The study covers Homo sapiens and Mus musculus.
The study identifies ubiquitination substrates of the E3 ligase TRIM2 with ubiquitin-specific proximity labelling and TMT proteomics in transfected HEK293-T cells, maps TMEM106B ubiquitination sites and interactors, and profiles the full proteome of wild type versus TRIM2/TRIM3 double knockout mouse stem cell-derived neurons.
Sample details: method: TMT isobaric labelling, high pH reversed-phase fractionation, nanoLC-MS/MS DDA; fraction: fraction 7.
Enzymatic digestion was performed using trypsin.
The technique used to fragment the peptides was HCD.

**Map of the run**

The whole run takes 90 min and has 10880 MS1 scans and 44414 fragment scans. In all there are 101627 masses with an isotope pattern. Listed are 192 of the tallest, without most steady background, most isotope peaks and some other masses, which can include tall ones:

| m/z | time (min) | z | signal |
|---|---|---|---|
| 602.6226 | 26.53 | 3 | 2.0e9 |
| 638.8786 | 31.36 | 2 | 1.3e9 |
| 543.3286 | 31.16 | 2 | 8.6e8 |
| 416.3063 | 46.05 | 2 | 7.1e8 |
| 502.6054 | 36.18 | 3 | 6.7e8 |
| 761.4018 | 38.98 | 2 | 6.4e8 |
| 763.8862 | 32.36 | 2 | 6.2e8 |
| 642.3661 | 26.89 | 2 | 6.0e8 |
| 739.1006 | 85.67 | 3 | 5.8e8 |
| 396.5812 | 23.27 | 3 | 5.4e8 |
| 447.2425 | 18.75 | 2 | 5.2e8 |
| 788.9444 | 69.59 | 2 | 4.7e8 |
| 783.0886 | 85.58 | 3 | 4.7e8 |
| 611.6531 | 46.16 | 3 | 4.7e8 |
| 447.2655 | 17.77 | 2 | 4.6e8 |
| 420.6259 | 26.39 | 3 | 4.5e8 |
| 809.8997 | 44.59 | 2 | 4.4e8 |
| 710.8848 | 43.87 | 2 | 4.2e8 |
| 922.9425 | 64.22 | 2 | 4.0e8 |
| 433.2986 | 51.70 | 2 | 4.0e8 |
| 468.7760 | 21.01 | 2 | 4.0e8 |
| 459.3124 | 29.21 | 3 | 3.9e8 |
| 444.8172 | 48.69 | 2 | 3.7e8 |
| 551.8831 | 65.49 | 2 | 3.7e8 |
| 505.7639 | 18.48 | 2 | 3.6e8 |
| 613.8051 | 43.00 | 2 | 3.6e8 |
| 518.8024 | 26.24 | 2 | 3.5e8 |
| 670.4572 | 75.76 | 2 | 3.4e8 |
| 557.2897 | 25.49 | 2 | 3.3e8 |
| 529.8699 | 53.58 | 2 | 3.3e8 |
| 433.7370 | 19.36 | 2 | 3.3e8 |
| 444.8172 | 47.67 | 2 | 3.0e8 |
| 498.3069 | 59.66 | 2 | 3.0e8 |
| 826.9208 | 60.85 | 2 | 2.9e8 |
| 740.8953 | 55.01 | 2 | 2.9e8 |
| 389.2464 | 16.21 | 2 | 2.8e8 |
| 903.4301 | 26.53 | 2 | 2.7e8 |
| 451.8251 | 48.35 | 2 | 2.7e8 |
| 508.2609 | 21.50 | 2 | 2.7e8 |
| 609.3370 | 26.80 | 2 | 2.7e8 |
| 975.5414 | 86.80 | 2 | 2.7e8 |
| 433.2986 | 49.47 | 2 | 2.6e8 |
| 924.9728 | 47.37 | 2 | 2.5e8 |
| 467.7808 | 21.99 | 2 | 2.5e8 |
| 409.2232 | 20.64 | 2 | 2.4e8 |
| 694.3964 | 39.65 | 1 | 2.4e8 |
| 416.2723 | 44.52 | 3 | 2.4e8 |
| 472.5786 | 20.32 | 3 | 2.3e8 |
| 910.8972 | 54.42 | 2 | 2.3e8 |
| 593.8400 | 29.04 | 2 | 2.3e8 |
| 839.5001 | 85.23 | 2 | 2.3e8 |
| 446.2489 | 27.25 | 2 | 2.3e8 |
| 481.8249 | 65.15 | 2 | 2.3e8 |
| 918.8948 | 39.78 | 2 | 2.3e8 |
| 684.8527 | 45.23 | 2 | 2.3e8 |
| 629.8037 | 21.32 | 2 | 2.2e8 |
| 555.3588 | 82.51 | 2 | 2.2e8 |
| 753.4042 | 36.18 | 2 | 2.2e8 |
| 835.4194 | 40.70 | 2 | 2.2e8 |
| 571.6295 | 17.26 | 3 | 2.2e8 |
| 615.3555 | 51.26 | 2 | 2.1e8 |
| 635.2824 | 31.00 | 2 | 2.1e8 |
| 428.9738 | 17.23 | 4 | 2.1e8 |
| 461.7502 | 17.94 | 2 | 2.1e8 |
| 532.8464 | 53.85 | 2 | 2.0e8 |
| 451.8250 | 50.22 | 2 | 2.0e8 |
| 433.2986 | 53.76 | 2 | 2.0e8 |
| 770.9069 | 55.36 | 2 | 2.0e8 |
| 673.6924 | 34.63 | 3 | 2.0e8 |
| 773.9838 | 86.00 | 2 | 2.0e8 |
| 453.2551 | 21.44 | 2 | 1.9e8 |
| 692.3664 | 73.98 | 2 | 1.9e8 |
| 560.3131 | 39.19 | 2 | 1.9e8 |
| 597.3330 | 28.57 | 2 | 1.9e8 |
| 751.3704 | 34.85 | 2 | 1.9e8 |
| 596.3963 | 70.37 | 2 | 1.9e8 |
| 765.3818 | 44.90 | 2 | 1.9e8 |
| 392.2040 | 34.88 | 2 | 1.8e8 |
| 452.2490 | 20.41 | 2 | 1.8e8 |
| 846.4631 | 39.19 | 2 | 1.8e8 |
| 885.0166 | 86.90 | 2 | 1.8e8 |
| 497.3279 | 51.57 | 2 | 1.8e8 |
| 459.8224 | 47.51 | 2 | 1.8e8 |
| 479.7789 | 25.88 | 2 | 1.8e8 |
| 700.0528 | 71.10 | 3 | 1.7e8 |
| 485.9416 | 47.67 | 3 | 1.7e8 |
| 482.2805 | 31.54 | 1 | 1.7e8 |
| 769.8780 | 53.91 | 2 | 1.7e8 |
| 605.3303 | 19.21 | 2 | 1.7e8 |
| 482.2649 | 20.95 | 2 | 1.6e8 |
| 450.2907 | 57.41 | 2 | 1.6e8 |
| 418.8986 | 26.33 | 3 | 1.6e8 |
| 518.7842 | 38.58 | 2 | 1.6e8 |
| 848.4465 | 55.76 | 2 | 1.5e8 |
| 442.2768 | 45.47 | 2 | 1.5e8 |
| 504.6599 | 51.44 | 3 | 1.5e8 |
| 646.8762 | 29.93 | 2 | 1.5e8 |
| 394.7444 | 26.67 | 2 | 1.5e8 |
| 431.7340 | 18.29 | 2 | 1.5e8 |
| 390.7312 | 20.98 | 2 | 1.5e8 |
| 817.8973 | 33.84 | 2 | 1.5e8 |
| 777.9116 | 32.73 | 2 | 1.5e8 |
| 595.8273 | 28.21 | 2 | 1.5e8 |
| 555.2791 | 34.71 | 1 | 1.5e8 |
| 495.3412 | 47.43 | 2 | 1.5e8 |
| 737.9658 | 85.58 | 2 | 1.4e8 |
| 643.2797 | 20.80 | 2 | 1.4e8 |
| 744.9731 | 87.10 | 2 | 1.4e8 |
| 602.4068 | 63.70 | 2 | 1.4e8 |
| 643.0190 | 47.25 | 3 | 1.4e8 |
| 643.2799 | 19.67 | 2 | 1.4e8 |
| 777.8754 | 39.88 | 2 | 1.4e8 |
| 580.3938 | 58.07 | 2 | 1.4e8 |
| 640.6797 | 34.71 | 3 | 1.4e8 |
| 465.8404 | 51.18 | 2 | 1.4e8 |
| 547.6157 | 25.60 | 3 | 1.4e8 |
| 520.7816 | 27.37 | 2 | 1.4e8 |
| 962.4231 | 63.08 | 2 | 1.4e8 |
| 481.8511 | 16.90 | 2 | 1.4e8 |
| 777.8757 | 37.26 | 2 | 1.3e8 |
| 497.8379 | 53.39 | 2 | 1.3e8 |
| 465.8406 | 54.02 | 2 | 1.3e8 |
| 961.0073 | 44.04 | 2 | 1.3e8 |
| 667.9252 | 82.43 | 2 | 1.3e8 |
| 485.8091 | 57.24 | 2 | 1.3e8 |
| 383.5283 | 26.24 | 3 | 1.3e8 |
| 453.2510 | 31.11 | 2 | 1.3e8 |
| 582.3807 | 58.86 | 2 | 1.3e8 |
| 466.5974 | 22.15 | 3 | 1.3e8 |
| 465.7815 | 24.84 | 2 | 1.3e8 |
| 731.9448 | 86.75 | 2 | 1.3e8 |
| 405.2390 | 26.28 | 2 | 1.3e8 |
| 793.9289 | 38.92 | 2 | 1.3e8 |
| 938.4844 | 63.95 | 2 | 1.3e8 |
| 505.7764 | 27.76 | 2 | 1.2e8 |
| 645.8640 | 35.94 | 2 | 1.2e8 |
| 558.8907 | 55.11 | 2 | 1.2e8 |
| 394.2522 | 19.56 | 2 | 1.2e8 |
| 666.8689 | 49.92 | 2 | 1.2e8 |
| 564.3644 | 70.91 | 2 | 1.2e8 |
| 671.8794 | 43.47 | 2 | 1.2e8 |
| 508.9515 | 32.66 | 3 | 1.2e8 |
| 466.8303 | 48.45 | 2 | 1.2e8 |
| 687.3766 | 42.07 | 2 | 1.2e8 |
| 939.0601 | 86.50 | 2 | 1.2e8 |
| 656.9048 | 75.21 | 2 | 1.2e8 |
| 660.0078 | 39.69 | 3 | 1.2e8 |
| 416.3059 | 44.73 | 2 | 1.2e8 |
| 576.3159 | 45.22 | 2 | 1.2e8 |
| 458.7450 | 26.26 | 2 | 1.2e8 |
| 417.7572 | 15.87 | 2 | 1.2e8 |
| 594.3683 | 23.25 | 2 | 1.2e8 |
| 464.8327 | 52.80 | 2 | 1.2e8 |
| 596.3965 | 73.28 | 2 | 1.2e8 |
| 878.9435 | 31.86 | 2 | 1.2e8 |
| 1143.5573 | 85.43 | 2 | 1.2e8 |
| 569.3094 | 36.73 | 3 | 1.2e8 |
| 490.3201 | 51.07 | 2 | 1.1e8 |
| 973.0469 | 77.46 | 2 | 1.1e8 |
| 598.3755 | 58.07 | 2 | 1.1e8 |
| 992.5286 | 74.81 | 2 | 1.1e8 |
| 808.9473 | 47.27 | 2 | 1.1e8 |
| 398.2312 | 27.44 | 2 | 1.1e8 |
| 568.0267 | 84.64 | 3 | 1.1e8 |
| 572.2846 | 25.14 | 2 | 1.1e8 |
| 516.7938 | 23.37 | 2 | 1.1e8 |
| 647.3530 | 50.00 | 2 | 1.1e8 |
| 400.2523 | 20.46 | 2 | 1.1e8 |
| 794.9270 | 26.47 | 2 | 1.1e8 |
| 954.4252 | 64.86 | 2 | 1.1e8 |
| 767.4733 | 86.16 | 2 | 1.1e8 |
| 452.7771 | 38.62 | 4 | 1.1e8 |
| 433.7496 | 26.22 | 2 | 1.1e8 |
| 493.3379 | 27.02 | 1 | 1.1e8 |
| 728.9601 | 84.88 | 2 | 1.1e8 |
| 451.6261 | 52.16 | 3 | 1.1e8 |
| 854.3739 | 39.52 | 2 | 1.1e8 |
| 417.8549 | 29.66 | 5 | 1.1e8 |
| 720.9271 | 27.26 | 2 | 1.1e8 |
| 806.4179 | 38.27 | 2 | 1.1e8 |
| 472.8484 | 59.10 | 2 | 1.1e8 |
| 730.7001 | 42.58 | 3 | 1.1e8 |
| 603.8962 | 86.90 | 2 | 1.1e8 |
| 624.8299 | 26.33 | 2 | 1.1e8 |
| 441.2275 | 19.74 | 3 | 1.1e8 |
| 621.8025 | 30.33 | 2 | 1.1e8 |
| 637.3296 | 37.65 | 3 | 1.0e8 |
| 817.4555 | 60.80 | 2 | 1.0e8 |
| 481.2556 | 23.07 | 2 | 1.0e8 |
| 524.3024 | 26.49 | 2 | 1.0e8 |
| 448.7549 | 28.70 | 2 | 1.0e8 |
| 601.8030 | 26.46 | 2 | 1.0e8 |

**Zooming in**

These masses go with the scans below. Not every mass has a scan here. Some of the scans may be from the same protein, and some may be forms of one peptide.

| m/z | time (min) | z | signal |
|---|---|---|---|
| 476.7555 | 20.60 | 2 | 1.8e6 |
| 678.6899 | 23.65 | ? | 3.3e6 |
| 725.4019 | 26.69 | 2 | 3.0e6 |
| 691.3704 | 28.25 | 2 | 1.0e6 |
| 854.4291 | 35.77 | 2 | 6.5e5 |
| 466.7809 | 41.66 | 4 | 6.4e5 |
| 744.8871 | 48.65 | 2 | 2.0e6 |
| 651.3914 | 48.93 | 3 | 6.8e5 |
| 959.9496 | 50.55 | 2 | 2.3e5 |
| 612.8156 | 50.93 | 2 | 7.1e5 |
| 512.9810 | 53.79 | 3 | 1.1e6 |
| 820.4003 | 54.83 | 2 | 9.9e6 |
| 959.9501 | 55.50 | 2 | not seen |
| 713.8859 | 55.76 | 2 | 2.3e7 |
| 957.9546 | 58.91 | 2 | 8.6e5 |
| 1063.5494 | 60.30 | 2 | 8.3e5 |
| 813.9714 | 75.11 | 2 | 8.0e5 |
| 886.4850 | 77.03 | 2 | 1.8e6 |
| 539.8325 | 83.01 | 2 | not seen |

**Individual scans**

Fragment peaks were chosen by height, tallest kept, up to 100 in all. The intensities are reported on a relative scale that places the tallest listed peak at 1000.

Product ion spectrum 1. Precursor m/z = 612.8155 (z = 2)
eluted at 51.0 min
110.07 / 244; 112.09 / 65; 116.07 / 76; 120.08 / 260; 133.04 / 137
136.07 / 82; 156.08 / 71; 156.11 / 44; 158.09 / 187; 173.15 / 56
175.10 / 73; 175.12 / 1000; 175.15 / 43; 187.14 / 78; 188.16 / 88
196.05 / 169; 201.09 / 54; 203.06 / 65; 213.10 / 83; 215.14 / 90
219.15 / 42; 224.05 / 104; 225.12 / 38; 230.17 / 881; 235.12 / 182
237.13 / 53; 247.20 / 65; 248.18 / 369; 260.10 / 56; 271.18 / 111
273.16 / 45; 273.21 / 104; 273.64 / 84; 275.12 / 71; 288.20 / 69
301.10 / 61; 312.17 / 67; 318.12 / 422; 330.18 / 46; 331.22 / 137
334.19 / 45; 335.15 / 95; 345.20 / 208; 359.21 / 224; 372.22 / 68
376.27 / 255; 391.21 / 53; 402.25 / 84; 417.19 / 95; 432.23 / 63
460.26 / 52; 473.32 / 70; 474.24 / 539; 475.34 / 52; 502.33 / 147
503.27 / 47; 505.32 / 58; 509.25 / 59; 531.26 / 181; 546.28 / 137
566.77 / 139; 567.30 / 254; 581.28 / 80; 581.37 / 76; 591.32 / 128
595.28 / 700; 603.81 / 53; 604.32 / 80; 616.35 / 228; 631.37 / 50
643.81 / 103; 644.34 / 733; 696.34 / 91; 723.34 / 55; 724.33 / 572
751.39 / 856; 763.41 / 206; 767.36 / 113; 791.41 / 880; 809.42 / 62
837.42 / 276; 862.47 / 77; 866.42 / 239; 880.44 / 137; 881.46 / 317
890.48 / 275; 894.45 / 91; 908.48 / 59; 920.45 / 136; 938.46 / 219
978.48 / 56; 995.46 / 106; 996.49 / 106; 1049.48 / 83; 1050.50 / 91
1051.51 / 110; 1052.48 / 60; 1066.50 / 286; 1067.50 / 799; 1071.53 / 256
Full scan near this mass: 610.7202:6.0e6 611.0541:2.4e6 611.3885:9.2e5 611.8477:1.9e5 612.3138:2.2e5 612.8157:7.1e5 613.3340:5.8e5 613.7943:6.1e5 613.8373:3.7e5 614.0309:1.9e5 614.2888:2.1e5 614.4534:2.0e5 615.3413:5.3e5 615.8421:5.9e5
Interpreted peaks: 175.12 (y1+ +R), 335.15 (y2+ +C[+57.0215]), 581.28 (y4+ +FV), 751.39 (y6+ +GL), 866.42 (y7+ +D), 359.21 (b1+ +[+229.1629]-E), 474.24 (b2+ +D), 531.26 (b3+ +G), 644.34 (b4+ +L), 791.41 (b5+ +F), 890.48 (b6+ +V), 158.09 (y1-NH3+), 318.12 (y2-NH3+), 417.19 (y3-NH3+), 331.22 (a1+), 503.27 (a3+), 616.35 (a4+), 763.41 (a5+), 603.81 (p-H2O++), 112.09 (imm(R-NH3)), 120.08 (imm(F)), 133.04 (imm(C(cam))), 230.17 (cleaved tag)
Putative peptide: [+229.1629]-EDGLFVC[+57.0215]R
Probability: 99%
From: Transcription regulator protein BACH2 (Bach2, P97303)

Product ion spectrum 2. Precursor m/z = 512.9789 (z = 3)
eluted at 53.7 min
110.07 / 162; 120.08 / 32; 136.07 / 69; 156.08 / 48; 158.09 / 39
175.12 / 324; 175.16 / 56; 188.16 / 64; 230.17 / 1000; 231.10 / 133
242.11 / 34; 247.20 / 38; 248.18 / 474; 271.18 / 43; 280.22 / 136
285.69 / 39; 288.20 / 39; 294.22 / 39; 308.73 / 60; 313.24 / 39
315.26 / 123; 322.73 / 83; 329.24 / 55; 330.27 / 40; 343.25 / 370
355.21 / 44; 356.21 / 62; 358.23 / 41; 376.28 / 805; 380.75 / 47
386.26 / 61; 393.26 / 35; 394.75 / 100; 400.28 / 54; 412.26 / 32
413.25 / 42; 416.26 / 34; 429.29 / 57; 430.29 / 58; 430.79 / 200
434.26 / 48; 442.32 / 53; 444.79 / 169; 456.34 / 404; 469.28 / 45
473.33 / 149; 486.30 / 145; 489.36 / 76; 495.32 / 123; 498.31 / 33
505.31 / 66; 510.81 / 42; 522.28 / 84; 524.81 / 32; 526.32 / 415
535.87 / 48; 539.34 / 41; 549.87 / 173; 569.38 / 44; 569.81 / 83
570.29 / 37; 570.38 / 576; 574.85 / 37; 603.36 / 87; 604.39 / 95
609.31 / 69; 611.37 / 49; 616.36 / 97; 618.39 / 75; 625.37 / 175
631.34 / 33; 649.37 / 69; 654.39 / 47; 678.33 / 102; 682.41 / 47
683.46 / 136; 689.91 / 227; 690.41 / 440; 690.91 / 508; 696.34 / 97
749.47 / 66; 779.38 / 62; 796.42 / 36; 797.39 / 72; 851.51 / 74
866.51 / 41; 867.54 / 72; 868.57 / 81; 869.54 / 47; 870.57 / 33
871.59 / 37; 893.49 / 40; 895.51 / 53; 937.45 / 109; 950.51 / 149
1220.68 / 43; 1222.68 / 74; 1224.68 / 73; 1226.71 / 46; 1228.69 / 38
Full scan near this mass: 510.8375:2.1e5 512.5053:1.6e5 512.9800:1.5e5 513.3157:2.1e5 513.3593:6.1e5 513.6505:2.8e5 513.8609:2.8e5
Interpreted peaks: 175.12 (y1+ +R), 288.20 (y2+ +L), 486.30 (y4+ +PT), 649.37 (y5+ +Y), 893.49 (y7+ +PF), 950.51 (y8+ +G), 294.22 (b1++ +[+229.1629]-K[+229.1629]), 322.73 (b2++ +G), 444.79 (b4++ +PF), 526.32 (b5++ +Y), 574.85 (b6++ +P), 625.37 (b7++ +T), 158.09 (y1-NH3+), 271.18 (y2-NH3+), 469.28 (y4-NH3+), 616.36 (b7-H2O++), 120.08 (imm(F)), 136.07 (imm(Y)), 230.17 (cleaved tag)
Putative peptide: [+229.1629]-K[+229.1629]GPFYPTLR
Probability: 99%
From: Malignant T-cell-amplified sequence 2 (Mcts2, Q9CQ21)

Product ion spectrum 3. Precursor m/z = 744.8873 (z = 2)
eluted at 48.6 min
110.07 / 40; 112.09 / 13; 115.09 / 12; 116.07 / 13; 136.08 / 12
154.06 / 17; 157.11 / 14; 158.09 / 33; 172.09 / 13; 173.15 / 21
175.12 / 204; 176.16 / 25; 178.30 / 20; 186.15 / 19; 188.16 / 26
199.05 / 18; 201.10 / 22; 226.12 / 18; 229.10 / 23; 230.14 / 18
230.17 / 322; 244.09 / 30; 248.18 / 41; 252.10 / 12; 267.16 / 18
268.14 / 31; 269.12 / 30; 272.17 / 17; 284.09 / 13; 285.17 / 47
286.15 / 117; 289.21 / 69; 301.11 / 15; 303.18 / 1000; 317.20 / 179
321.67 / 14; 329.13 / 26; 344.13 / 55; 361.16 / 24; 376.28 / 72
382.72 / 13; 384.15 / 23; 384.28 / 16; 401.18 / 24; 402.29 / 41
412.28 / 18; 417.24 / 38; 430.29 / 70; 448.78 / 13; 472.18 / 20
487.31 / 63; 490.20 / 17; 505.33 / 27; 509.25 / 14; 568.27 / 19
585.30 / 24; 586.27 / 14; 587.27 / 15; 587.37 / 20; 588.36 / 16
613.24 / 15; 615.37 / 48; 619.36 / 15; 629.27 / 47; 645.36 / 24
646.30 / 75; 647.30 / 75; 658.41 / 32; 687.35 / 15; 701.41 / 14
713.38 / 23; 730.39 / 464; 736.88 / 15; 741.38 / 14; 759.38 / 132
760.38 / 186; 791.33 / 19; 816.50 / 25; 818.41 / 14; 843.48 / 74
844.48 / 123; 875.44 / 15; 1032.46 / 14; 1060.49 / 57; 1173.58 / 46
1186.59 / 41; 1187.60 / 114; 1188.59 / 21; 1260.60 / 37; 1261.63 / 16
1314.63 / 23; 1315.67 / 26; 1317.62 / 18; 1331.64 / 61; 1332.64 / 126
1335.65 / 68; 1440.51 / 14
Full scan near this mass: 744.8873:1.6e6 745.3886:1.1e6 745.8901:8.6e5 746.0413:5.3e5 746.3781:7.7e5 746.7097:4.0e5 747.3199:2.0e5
Interpreted peaks: 175.12 (y1+ +R), 303.18 (y2+ +Q), 646.30 (y5+ +PMD), 759.38 (y6+ +I), 317.20 (b1+ +[+229.1629]-S), 430.29 (b2+ +L), 487.31 (b3+ +G), 615.37 (b4+ +Q), 730.39 (b5+ +D), 843.48 (b6+ +I), 1186.59 (b9+ +PMD), 157.11 (y1-H2O+), 158.09 (y1-NH3+), 285.17 (y2-H2O+), 286.15 (y2-NH3+), 401.18 (y3-NH3+), 629.27 (y5-NH3+), 741.38 (y6-H2O+), 412.28 (b2-H2O+), 289.21 (a1+), 402.29 (a2+), 587.37 (a4+), 201.10 (internal-PM-CO), 229.10 (internal-PM), 244.09 (internal-QD), 301.11 (internal-GQD), 344.13 (internal-PMD), 472.18 (internal-PMDQ), 112.09 (imm(R-NH3)), 230.17 (cleaved tag)
Putative peptide: [+229.1629]-SLGQDIPMDQR
Probability: 99%
From: E3 ubiquitin-protein ligase HUWE1 (Huwe1, Q7TMY8)

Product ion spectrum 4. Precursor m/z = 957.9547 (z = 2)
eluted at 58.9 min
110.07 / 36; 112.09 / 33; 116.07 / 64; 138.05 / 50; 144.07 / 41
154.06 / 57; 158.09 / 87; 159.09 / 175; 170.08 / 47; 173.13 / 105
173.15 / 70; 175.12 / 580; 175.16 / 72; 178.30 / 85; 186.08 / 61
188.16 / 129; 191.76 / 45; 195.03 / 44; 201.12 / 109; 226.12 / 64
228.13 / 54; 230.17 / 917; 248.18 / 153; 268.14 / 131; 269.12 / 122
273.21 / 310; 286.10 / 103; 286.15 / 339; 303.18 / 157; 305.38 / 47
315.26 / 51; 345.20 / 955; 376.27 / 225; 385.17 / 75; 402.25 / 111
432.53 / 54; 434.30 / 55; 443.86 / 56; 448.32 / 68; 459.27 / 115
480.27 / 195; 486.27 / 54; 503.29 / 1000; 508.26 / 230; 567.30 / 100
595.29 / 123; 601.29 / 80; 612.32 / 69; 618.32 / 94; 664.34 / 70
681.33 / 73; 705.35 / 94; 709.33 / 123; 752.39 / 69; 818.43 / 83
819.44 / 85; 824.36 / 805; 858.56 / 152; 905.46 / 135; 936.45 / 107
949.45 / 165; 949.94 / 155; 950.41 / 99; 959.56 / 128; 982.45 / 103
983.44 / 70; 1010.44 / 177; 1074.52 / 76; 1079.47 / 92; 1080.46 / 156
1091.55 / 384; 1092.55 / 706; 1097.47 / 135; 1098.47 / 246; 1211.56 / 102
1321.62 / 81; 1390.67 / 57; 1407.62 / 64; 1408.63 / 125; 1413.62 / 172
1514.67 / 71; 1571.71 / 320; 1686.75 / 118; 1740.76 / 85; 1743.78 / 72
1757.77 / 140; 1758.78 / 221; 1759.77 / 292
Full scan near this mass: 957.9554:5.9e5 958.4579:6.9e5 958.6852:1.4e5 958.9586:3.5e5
Interpreted peaks: 175.12 (y1+ +R), 303.18 (y2+ +Q), 402.25 (y3+ +V), 503.29 (y4+ +T), 618.32 (y5+ +D), 705.35 (y6+ +S), 818.43 (y7+ +L), 905.46 (y8+ +S), 1091.55 (y9+ +W), 345.20 (b1+ +[+229.1629]-D), 508.26 (b2+ +Y), 595.29 (b3+ +S), 709.33 (b4+ +N), 824.36 (b5+ +D), 1010.44 (b6+ +W), 1097.47 (b7+ +S), 158.09 (y1-NH3+), 286.15 (y2-NH3+), 486.27 (y4-NH3+), 601.29 (y5-NH3+), 1074.52 (y9-NH3+), 1079.47 (b7-H2O+), 480.27 (a2+), 567.30 (a3+), 681.33 (a4+), 982.45 (a6+), 173.13 (internal-SL-CO), 201.12 (internal-SL), 228.13 (internal-VQ), 112.09 (imm(R-NH3)), 159.09 (imm(W)), 230.17 (cleaved tag), 819.44 (y7+ iso1)
Putative peptide: [+229.1629]-DYSNDWSLSDTVQR
Probability: 99%
From: Spermatogenesis-defective protein 39 homolog (Vipas39, Q8BGQ1)

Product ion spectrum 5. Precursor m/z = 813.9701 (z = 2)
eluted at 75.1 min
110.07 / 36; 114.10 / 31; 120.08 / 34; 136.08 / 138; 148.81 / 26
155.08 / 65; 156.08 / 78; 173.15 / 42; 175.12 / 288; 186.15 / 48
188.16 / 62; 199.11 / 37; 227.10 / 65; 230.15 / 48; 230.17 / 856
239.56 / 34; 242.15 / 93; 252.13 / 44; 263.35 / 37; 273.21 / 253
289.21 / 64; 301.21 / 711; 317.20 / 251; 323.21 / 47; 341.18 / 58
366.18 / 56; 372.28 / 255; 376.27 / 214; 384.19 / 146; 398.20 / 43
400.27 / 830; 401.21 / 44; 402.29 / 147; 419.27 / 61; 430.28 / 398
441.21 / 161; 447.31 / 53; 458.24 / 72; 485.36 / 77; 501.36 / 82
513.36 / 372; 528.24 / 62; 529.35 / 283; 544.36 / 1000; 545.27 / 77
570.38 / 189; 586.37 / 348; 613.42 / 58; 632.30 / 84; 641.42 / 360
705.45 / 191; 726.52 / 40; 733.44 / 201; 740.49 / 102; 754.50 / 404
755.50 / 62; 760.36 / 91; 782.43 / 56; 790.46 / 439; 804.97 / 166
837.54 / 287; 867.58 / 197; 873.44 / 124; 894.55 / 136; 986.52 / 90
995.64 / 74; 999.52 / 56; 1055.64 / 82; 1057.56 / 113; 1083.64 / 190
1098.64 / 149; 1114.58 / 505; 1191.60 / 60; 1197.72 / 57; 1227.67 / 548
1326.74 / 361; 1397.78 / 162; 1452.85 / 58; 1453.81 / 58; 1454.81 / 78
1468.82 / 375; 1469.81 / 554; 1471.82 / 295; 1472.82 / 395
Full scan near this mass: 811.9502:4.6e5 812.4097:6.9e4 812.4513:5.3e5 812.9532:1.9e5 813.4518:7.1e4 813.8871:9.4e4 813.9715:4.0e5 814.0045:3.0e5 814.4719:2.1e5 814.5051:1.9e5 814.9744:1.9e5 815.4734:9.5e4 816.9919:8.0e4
Interpreted peaks: 175.12 (y1+ +R), 401.21 (y3+ +PE), 458.24 (y4+ +G), 545.27 (y5+ +S), 632.30 (y6+ +S), 760.36 (y7+ +Q), 873.44 (y8+ +L), 986.52 (y9+ +L), 1057.56 (y10+ +A), 1114.58 (y11+ +G), 1227.67 (y12+ +I), 1326.74 (y13+ +V), 301.21 (b1+ +[+229.1629]-A), 400.27 (b2+ +V), 513.36 (b3+ +I), 570.38 (b4+ +G), 641.42 (b5+ +A), 754.50 (b6+ +L), 867.58 (b7+ +L), 995.64 (b8+ +Q), 384.19 (y3-NH3+), 441.21 (y4-NH3+), 528.24 (y5-NH3+), 273.21 (a1+), 372.28 (a2+), 485.36 (a3+), 804.97 (p-H2O++), 155.08 (internal-GP), 199.11 (internal-PE-CO), 227.10 (internal-PE), 242.15 (internal-LQ), 230.17 (cleaved tag)
Putative peptide: [+229.1629]-AVIGALLQSSGPER
Probability: 99%
From: Large ribosomal subunit protein mL44 (Mrpl44, Q9CY73)

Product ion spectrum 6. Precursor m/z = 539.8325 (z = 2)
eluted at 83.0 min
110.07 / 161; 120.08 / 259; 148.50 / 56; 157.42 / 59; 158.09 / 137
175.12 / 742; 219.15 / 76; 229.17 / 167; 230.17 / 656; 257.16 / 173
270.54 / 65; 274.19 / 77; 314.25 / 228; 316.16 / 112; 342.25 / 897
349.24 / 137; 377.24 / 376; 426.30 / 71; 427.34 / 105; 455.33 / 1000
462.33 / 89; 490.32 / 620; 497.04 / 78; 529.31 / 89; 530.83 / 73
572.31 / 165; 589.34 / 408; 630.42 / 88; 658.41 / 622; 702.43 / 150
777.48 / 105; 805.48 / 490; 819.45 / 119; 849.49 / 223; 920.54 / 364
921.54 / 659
Interpreted peaks: 175.12 (y1+ +R), 274.19 (y2+ +V), 589.34 (y5+ +PAF), 702.43 (y6+ +L), 377.24 (b1+ +[+229.1629]-F), 490.32 (b2+ +L), 658.41 (b4+ +PA), 805.48 (b5+ +F), 158.09 (y1-NH3+), 257.16 (y2-NH3+), 572.31 (y5-NH3+), 349.24 (a1+), 462.33 (a2+), 630.42 (a4+), 777.48 (a5+), 530.83 (p-H2O++), 316.16 (internal-PAF), 120.08 (imm(F)), 230.17 (cleaved tag)
Putative peptide: [+229.1629]-FLPAFVR
Probability: 98%
From: Glucose-fructose oxidoreductase domain-containing protein 1 (Gfod1, Q3UHD2) (or a close relative)

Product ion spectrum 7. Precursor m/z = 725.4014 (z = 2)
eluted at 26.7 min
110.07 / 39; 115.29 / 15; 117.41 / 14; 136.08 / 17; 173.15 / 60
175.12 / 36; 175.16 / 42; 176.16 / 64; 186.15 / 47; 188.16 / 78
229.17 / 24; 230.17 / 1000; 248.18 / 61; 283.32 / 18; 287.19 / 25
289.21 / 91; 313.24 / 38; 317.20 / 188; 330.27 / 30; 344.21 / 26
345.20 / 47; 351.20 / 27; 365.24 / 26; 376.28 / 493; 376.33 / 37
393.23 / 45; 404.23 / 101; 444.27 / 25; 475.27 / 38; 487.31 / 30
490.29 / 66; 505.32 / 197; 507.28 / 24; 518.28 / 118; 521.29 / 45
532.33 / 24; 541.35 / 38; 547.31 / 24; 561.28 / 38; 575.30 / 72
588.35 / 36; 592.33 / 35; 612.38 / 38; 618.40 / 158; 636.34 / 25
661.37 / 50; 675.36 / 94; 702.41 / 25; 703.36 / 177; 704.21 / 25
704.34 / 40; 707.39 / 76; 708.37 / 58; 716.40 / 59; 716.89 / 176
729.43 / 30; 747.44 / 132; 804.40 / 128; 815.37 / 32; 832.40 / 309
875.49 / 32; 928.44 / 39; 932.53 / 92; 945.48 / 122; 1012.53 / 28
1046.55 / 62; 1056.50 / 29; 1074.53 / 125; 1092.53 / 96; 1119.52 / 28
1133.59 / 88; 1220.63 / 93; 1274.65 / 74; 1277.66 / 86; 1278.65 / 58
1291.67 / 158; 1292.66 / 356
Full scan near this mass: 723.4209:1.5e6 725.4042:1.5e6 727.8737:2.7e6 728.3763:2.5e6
Interpreted peaks: 376.28 (y1+ +K[+229.1629]), 505.32 (y2+ +E), 618.40 (y3+ +L), 747.44 (y4+ +E), 932.53 (y6+ +GQ), 1133.59 (y8+ +SN), 317.20 (b1+ +[+229.1629]-S), 404.23 (b2+ +S), 518.28 (b3+ +N), 575.30 (b4+ +G), 703.36 (b5+ +Q), 832.40 (b6+ +E), 945.48 (b7+ +L), 1074.53 (b8+ +E), 487.31 (y2-H2O+), 729.43 (y4-H2O+), 815.37 (b6-NH3+), 289.21 (a1+), 490.29 (a3+), 547.31 (a4+), 675.36 (a5+), 804.40 (a6+), 716.40 (p-H2O++), 716.89 (p-NH3++), 230.17 (cleaved tag)
Putative peptide: [+229.1629]-SSNGQELEK[+229.1629]
Probability: 99%
From: E3 ubiquitin-protein ligase HUWE1 (Huwe1, Q7TMY8)

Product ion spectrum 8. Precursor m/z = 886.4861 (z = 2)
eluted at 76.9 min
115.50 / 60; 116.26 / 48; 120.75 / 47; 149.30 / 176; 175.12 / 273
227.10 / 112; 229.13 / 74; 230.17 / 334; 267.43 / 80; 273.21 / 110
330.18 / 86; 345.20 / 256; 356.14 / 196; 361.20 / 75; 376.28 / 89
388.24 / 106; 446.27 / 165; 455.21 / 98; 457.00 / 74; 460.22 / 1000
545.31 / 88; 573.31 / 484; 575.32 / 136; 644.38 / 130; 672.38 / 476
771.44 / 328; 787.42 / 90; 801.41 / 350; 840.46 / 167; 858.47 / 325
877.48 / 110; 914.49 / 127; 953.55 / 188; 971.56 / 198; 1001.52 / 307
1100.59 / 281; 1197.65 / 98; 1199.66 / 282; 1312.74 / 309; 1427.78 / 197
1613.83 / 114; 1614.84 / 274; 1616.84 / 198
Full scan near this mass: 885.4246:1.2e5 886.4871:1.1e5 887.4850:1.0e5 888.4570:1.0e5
Interpreted peaks: 175.12 (y1+ +R), 446.27 (y4+ +VTA), 575.32 (y5+ +E), 801.41 (y7+ +PE), 914.49 (y8+ +L), 1001.52 (y9+ +S), 1100.59 (y10+ +V), 1199.66 (y11+ +V), 1312.74 (y12+ +L), 1427.78 (y13+ +D), 345.20 (b1+ +[+229.1629]-D), 460.22 (b2+ +D), 573.31 (b3+ +L), 672.38 (b4+ +V), 771.44 (b5+ +V), 858.47 (b6+ +S), 971.56 (b7+ +L), 1197.65 (b9+ +PE), 229.13 (y2-NH3+), 330.18 (y3-NH3+), 840.46 (b6-H2O+), 953.55 (b7-H2O+), 545.31 (a3+), 644.38 (a4+), 877.48 (p-H2O++), 227.10 (internal-PE), 356.14 (internal-PEE), 455.21 (internal-PEEV), 230.17 (cleaved tag)
Putative peptide: [+229.1629]-DDLVVSLPEEVTAR
Probability: 99%
From: Transcription regulator protein BACH2 (Bach2, P97303)

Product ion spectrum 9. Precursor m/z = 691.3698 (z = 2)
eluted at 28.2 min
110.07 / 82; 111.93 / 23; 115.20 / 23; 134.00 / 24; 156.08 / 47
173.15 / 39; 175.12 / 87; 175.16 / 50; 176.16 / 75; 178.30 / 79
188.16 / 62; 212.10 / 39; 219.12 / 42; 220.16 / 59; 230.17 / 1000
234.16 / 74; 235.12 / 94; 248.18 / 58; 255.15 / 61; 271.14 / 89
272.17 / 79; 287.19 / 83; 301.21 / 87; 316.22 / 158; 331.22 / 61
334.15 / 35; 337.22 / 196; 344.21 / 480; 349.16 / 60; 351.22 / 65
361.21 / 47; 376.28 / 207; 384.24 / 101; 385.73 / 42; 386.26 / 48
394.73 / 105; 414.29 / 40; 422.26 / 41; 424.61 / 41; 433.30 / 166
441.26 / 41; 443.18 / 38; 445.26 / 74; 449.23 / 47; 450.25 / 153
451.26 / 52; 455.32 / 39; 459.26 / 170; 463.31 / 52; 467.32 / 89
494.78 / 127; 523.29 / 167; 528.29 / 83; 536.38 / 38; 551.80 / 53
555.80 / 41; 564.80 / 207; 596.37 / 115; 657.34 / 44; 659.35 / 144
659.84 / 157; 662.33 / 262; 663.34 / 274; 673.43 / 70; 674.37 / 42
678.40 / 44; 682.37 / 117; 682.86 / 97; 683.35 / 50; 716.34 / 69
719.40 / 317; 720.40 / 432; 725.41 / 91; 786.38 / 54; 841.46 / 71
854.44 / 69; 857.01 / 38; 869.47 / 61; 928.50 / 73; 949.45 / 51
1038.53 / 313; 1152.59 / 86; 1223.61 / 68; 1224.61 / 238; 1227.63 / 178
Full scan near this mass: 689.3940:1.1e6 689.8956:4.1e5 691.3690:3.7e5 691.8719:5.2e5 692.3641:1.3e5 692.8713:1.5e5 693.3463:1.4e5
Interpreted peaks: 376.28 (y1+ +K[+229.1629]), 433.30 (y2+ +G), 596.37 (y3+ +Y), 725.41 (y4+ +E), 854.44 (y5+ +E), 1038.53 (y7+ +PS), 344.21 (b1+ +[+229.1629]-N), 441.26 (b2+ +P), 528.29 (b3+ +S), 657.34 (b4+ +E), 786.38 (b5+ +E), 949.45 (b6+ +Y), 316.22 (a1+), 682.37 (p-H2O++), 682.86 (p-NH3++), 230.17 (cleaved tag)
Putative peptide: [+229.1629]-NPSEEYGK[+229.1629]
Probability: 99%
From: DNA mismatch repair protein Mlh1 (Mlh1, Q9JK91)

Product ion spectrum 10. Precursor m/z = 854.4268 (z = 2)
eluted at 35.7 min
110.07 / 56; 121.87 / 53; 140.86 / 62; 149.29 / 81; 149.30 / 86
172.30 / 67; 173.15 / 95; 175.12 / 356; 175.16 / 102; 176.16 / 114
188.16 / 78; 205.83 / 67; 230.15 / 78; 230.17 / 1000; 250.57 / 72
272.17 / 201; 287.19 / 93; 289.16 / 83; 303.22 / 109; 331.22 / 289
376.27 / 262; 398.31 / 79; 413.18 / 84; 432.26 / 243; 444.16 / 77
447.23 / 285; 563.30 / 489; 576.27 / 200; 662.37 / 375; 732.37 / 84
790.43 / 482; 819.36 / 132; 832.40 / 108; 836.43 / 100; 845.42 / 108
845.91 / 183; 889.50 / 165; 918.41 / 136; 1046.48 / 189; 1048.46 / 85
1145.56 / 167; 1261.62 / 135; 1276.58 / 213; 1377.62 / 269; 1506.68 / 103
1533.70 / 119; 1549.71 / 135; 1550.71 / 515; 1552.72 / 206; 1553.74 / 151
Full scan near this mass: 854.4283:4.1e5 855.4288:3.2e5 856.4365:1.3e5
Interpreted peaks: 175.12 (y1+ +R), 289.16 (y2+ +N), 447.23 (y4+ +TG), 576.27 (y5+ +E), 819.36 (y7+ +NE), 918.41 (y8+ +V), 1046.48 (y9+ +Q), 1276.58 (y11+ +MV), 1377.62 (y12+ +T), 331.22 (b1+ +[+229.1629]-T), 432.26 (b2+ +T), 563.30 (b3+ +M), 662.37 (b4+ +V), 790.43 (b5+ +Q), 889.50 (b6+ +V), 1261.62 (b9+ +NEE), 303.22 (a1+), 845.42 (p-H2O++), 845.91 (p-NH3++), 230.17 (cleaved tag)
Putative peptide: [+229.1629]-TTMVQVNEETGNR
Probability: 99%
From: E3 ubiquitin-protein ligase HUWE1 (Huwe1, Q7TMY8)

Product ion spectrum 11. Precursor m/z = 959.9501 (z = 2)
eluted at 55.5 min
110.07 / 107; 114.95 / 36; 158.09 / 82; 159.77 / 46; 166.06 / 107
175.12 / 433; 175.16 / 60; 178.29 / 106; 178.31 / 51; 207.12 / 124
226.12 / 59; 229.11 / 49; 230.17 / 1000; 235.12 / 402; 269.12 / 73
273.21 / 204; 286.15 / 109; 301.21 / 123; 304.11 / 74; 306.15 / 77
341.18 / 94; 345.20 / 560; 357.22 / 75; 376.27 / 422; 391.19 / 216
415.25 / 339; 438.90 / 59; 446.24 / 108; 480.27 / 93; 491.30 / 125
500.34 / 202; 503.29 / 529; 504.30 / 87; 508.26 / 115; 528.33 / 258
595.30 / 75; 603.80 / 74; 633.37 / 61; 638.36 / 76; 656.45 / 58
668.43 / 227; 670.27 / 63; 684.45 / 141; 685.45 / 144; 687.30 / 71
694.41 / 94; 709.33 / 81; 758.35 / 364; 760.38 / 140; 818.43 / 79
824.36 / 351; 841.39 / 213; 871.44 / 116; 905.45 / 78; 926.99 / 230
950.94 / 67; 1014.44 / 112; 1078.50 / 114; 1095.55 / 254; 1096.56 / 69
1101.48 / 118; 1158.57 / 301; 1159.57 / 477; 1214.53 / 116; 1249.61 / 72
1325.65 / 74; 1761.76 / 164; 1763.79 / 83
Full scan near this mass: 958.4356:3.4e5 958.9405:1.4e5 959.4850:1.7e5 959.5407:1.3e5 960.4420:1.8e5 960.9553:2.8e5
Relative to scan 4, this peptide measures about 3.99 Da heavier. Recurring here: scan 4's b1+, b2+, b3+, b4+, b5+, y1+, y4+ and y7+. Shifted by that mass: that scan's b6+ to 1014.44, b7+ to 1101.48, y9+ to 1095.55.
Interpreted peaks: 175.12 (y1+ +R), 503.29 (y4+ +TVQ), 818.43 (y7+ +LSD), 1095.55 (y9+ +W[+3.9949]S), 345.20 (b1+ +[+229.1629]-D), 508.26 (b2+ +Y), 595.30 (b3+ +S), 709.33 (b4+ +N), 824.36 (b5+ +D), 1014.44 (b6+ +W[+3.9949]), 1101.48 (b7+ +S), 1214.53 (b8+ +L), 158.09 (y1-NH3+), 286.15 (y2-NH3+), 1078.50 (y9-NH3+), 480.27 (a2+), 950.94 (p-H2O++), 304.11 (internal-SDT), 230.17 (cleaved tag)
Putative peptide: [+229.1629]-DYSNDW[+3.9949]SLSDTVQR
Probability: 90%
From: Spermatogenesis-defective protein 39 homolog (Vipas39, Q8BGQ1)

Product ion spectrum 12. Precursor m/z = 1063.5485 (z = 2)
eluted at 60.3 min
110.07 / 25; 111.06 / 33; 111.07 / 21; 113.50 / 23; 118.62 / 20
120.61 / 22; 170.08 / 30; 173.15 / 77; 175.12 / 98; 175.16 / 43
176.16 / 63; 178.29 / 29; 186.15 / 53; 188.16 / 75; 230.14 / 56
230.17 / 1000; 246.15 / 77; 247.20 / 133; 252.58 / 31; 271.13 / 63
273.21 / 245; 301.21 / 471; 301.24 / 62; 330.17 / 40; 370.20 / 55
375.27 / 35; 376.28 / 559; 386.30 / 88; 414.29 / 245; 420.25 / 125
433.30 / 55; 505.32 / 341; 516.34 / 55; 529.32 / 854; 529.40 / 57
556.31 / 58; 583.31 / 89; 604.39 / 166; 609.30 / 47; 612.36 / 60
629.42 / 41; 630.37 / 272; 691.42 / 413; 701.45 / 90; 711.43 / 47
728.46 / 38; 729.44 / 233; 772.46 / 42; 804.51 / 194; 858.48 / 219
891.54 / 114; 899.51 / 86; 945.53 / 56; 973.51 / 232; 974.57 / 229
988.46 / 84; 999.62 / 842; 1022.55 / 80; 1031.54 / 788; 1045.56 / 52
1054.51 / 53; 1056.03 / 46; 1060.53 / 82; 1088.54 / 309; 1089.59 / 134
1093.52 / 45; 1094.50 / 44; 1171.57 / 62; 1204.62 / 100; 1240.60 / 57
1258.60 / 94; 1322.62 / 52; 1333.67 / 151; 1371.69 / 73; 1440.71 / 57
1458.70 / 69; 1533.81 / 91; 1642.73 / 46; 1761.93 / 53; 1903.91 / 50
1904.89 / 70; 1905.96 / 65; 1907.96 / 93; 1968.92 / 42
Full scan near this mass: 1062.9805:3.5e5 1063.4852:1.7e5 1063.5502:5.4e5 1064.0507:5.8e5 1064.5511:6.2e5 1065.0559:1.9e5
Interpreted peaks: 376.28 (y1+ +K[+229.1629]), 505.32 (y2+ +E), 604.39 (y3+ +V), 691.42 (y4+ +S), 804.51 (y5+ +I), 891.54 (y6+ +S), 301.21 (b1+ +[+229.1629]-A), 414.29 (b2+ +L), 529.32 (b3+ +D), 630.37 (b4+ +T), 729.44 (b5+ +V), 858.48 (b6+ +E), 973.51 (b7+ +D), 1088.54 (b8+ +D), 974.57 (y7-CH4SO+), 1333.67 (y10-CH4SO+), 612.36 (b4-H2O+), 711.43 (b5-H2O+), 1171.57 (b9-CH4SO+), 1258.60 (b10-CH4SO+), 1371.69 (b11-CH4SO+), 273.21 (a1+), 386.30 (a2+), 1060.53 (a8+), 330.17 (internal-LDT), 230.17 (cleaved tag)
Putative peptide: [+229.1629]-ALDTVEDDM[+15.9949]SISVEK[+229.1629]
Probability: 99%
From: Squalene synthase (Fdft1, P53798)

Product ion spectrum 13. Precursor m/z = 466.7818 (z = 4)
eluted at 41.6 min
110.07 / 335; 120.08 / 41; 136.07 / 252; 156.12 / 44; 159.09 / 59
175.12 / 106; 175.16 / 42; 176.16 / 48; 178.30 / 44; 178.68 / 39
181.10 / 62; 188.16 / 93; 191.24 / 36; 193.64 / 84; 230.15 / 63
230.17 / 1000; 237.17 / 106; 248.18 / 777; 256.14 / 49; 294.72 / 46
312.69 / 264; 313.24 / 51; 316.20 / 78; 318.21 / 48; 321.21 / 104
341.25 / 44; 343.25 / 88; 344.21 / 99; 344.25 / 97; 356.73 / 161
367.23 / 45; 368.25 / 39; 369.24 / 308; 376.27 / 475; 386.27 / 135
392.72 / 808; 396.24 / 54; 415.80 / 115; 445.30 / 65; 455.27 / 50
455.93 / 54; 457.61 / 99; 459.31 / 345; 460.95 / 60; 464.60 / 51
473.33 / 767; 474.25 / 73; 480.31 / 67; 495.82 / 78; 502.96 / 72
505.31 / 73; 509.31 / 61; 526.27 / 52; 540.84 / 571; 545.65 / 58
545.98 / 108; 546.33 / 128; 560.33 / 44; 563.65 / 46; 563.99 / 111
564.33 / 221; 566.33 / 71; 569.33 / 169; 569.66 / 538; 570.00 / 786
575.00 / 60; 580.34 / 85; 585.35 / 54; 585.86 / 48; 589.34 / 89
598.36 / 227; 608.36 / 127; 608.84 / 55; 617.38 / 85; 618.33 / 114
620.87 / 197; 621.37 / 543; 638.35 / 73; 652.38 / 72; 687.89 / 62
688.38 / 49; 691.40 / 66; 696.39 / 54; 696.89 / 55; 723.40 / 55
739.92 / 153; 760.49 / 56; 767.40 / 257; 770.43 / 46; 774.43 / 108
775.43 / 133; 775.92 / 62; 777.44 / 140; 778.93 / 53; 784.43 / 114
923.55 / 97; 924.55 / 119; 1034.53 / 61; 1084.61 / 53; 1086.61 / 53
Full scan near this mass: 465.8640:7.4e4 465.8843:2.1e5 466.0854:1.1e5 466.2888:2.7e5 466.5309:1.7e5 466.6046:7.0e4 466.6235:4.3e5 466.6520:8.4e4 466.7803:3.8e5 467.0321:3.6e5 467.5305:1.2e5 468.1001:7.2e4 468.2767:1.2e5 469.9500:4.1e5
Interpreted peaks: 376.27 (y1+ +K[+229.1629]), 473.33 (y2+ +P), 237.17 (y2++), 415.80 (y3++ +K[+229.1629]), 459.31 (y4++ +S), 540.84 (y5++ +Y), 598.36 (y6++ +D), 691.40 (y7++ +W), 739.92 (y8++ +P), 386.27 (b1+ +[+229.1629]-R), 193.64 (b1++), 784.43 (b4+ +PWD), 392.72 (b4++), 474.25 (b5++ +Y), 1034.53 (b6+ +S), 696.39 (b7++ +K[+229.1629]), 464.60 (b7+++), 652.38 (b3-NH3+), 767.40 (b4-NH3+), 687.89 (b7-NH3++), 136.07 (imm(Y)), 159.09 (imm(W)), 230.17 (cleaved tag), 696.89 (b7++ iso1)
Putative peptide: [+229.1629]-RPWDYSK[+229.1629]PK[+229.1629]
Probability: 99%
From: Large ribosomal subunit protein mL44 (Mrpl44, Q9CY73)

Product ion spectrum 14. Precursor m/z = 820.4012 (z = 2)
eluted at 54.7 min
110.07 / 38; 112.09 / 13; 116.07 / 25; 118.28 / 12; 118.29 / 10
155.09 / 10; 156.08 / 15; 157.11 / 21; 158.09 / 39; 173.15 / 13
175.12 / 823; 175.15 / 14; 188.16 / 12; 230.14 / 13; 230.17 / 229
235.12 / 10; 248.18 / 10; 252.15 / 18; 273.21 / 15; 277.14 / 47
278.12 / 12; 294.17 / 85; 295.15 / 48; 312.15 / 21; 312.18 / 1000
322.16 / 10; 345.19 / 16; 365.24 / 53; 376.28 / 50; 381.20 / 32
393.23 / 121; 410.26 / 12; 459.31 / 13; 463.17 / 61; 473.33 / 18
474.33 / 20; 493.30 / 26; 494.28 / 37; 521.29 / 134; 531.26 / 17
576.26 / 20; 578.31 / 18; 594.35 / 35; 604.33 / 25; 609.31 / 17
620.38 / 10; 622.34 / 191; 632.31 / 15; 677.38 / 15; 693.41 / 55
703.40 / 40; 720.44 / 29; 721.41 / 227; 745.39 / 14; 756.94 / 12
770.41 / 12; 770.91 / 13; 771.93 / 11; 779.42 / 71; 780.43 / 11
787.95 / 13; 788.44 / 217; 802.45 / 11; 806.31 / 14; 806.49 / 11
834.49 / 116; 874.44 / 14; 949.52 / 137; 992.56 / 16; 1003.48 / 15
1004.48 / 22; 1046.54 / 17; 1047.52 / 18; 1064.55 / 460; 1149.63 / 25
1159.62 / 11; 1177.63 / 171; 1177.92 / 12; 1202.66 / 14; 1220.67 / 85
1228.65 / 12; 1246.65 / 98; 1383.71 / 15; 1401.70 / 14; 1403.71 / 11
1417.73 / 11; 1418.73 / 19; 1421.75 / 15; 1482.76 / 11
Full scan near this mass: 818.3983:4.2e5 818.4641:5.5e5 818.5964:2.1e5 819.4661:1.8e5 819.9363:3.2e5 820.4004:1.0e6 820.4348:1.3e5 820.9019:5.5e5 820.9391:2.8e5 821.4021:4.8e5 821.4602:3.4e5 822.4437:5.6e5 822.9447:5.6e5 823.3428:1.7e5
Interpreted peaks: 175.12 (y1+ +R), 312.18 (y2+ +H), 463.17 (y3+ +C[+47.9847]), 576.26 (y4+ +I), 806.31 (y6+ +DD), 393.23 (b1+ +[+229.1629]-Y), 521.29 (b2+ +Q), 622.34 (b3+ +T), 721.41 (b4+ +V), 834.49 (b5+ +I), 949.52 (b6+ +D), 1064.55 (b7+ +D), 1177.63 (b8+ +I), 157.11 (y1-H2O+), 158.09 (y1-NH3+), 294.17 (y2-H2O+), 295.15 (y2-NH3+), 604.33 (b3-H2O+), 703.40 (b4-H2O+), 1046.54 (b7-H2O+), 1047.52 (b7-NH3+), 1159.62 (b8-H2O+), 365.24 (a1+), 493.30 (a2+), 594.35 (a3+), 693.41 (a4+), 1149.63 (a8+), 110.07 (imm(H)), 112.09 (imm(R-NH3)), 230.17 (cleaved tag)
Putative peptide: [+229.1629]-YQTVIDDIC[+47.9847]HR
Probability: 90%
From: Squalene synthase (Fdft1, P53798)

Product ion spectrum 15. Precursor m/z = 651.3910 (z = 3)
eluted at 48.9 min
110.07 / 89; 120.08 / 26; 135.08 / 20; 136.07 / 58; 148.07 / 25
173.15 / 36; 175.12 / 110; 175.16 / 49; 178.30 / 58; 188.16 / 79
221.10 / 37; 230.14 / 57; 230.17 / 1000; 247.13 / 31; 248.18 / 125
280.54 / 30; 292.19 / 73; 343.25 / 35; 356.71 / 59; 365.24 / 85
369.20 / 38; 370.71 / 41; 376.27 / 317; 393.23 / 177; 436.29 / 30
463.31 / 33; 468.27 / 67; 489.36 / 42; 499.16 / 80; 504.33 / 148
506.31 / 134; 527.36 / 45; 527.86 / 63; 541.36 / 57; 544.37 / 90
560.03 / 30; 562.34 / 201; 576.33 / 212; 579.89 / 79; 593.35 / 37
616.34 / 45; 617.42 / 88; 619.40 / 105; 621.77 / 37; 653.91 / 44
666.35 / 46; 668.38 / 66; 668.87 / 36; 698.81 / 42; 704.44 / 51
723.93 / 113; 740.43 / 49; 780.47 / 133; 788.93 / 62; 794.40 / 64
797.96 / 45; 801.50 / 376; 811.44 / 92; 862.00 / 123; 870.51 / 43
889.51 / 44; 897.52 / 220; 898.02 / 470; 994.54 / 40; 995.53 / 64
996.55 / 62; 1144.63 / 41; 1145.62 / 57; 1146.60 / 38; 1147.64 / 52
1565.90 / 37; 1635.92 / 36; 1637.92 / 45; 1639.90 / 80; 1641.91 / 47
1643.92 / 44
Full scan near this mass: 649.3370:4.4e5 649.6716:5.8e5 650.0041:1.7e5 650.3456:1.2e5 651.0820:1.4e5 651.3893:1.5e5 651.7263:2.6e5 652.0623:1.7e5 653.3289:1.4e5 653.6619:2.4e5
Interpreted peaks: 376.27 (y1+ +K[+229.1629]), 504.33 (y2+ +Q), 617.42 (y3+ +I), 704.44 (y4+ +S), 801.50 (y5+ +P), 579.89 (y6++ +K[+229.1629]), 723.93 (y8++ +C[+57.0215]Q), 780.47 (y9++ +I), 393.23 (b1+ +[+229.1629]-Y), 506.31 (b2+ +I), 666.35 (b3+ +C[+57.0215]), 794.40 (b4+ +Q), 576.33 (b5++ +K[+229.1629]), 668.38 (b7++ +PS), 616.34 (b6-NH3++), 365.24 (a1+), 136.07 (imm(Y)), 230.17 (cleaved tag)
Putative peptide: [+229.1629]-YIC[+57.0215]QK[+229.1629]PSIQK[+229.1629]
Probability: 99%
From: E3 ubiquitin-protein ligase HUWE1 (Huwe1, Q7TMY8)

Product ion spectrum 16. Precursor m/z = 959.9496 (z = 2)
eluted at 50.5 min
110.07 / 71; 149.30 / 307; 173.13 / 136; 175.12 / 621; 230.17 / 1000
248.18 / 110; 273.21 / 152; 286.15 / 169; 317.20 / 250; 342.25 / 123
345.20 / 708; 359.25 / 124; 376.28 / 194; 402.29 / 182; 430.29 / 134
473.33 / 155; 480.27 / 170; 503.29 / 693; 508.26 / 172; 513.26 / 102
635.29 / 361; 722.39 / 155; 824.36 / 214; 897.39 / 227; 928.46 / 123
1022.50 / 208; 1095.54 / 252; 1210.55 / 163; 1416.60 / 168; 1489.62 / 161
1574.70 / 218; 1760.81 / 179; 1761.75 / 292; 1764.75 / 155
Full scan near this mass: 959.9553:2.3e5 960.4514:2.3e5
Interpreted peaks: 175.12 (y1+ +R), 503.29 (y4+ +TVQ), 1095.54 (y9+), 1574.70 (y13+), 345.20 (b1+ +[+229.1629]-D), 508.26 (b2+ +Y), 824.36 (b5+ +SND), 1416.60 (b10+), 286.15 (y2-NH3+), 317.20 (a1+), 480.27 (a2+), 230.17 (cleaved tag)
Putative peptide: [+229.1629]-DYSNDW[+3.9949]SLSDTVQR
Probability: 35%
From: Spermatogenesis-defective protein 39 homolog (Vipas39, Q8BGQ1), if the peptide is right

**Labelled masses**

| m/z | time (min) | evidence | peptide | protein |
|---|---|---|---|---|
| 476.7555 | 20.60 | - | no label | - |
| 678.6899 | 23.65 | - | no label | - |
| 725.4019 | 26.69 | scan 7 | [+229.1629]-SSNGQELEK[+229.1629] | Huwe1 |
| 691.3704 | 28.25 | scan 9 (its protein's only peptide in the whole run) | [+229.1629]-NPSEEYGK[+229.1629] | Mlh1 (rests on one peptide) |
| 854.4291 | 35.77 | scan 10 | [+229.1629]-TTMVQVNEETGNR | Huwe1 |
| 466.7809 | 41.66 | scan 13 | [+229.1629]-RPWDYSK[+229.1629]PK[+229.1629] | Mrpl44 |
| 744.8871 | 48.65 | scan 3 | [+229.1629]-SLGQDIPMDQR | Huwe1 |
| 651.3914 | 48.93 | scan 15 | [+229.1629]-YIC[+57.0215]QK[+229.1629]PSIQK[+229.1629] | Huwe1 |
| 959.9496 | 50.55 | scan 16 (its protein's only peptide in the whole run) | [+229.1629]-DYSNDW[+3.9949]SLSDTVQR (only a guess) | Vipas39, if the peptide is right (rests on one peptide) |
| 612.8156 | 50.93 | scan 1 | [+229.1629]-EDGLFVC[+57.0215]R | Bach2 |
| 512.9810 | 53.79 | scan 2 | [+229.1629]-K[+229.1629]GPFYPTLR | Mcts2 |
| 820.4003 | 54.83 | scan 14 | [+229.1629]-YQTVIDDIC[+47.9847]HR | Fdft1 |
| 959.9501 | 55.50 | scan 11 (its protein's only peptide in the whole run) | [+229.1629]-DYSNDW[+3.9949]SLSDTVQR | Vipas39 (rests on one peptide) |
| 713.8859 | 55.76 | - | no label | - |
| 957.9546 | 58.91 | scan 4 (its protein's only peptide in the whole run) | [+229.1629]-DYSNDWSLSDTVQR | Vipas39 (rests on one peptide) |
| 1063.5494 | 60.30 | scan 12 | [+229.1629]-ALDTVEDDM[+15.9949]SISVEK[+229.1629] | Fdft1 |
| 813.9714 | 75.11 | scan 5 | [+229.1629]-AVIGALLQSSGPER | Mrpl44 |
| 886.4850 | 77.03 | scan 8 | [+229.1629]-DDLVVSLPEEVTAR | Bach2 |
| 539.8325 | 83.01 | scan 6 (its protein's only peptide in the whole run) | [+229.1629]-FLPAFVR | Gfod1 (or a close relative) (rests on one peptide) |

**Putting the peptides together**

- Scans 1 and 8: 2 peptides of Transcription regulator protein BACH2 (Bach2, P97303). These scans cover residues 72-85 and 137-144 of its 839 residues.
- Scans 3, 7, 10 and 15: 4 peptides of E3 ubiquitin-protein ligase HUWE1 (Huwe1, Q7TMY8). These scans cover residues 697-706, 1382-1392, 1663-1675 and 1694-1702 of its 4377 residues.
- Scans 5 and 13: 2 peptides of Large ribosomal subunit protein mL44 (Mrpl44, Q9CY73). These scans cover residues 197-210 and 312-320 of its 333 residues.
- Scans 12 and 14: 2 peptides of Squalene synthase (Fdft1, P53798). These scans cover residues 78-92 and 139-149 of its 416 residues.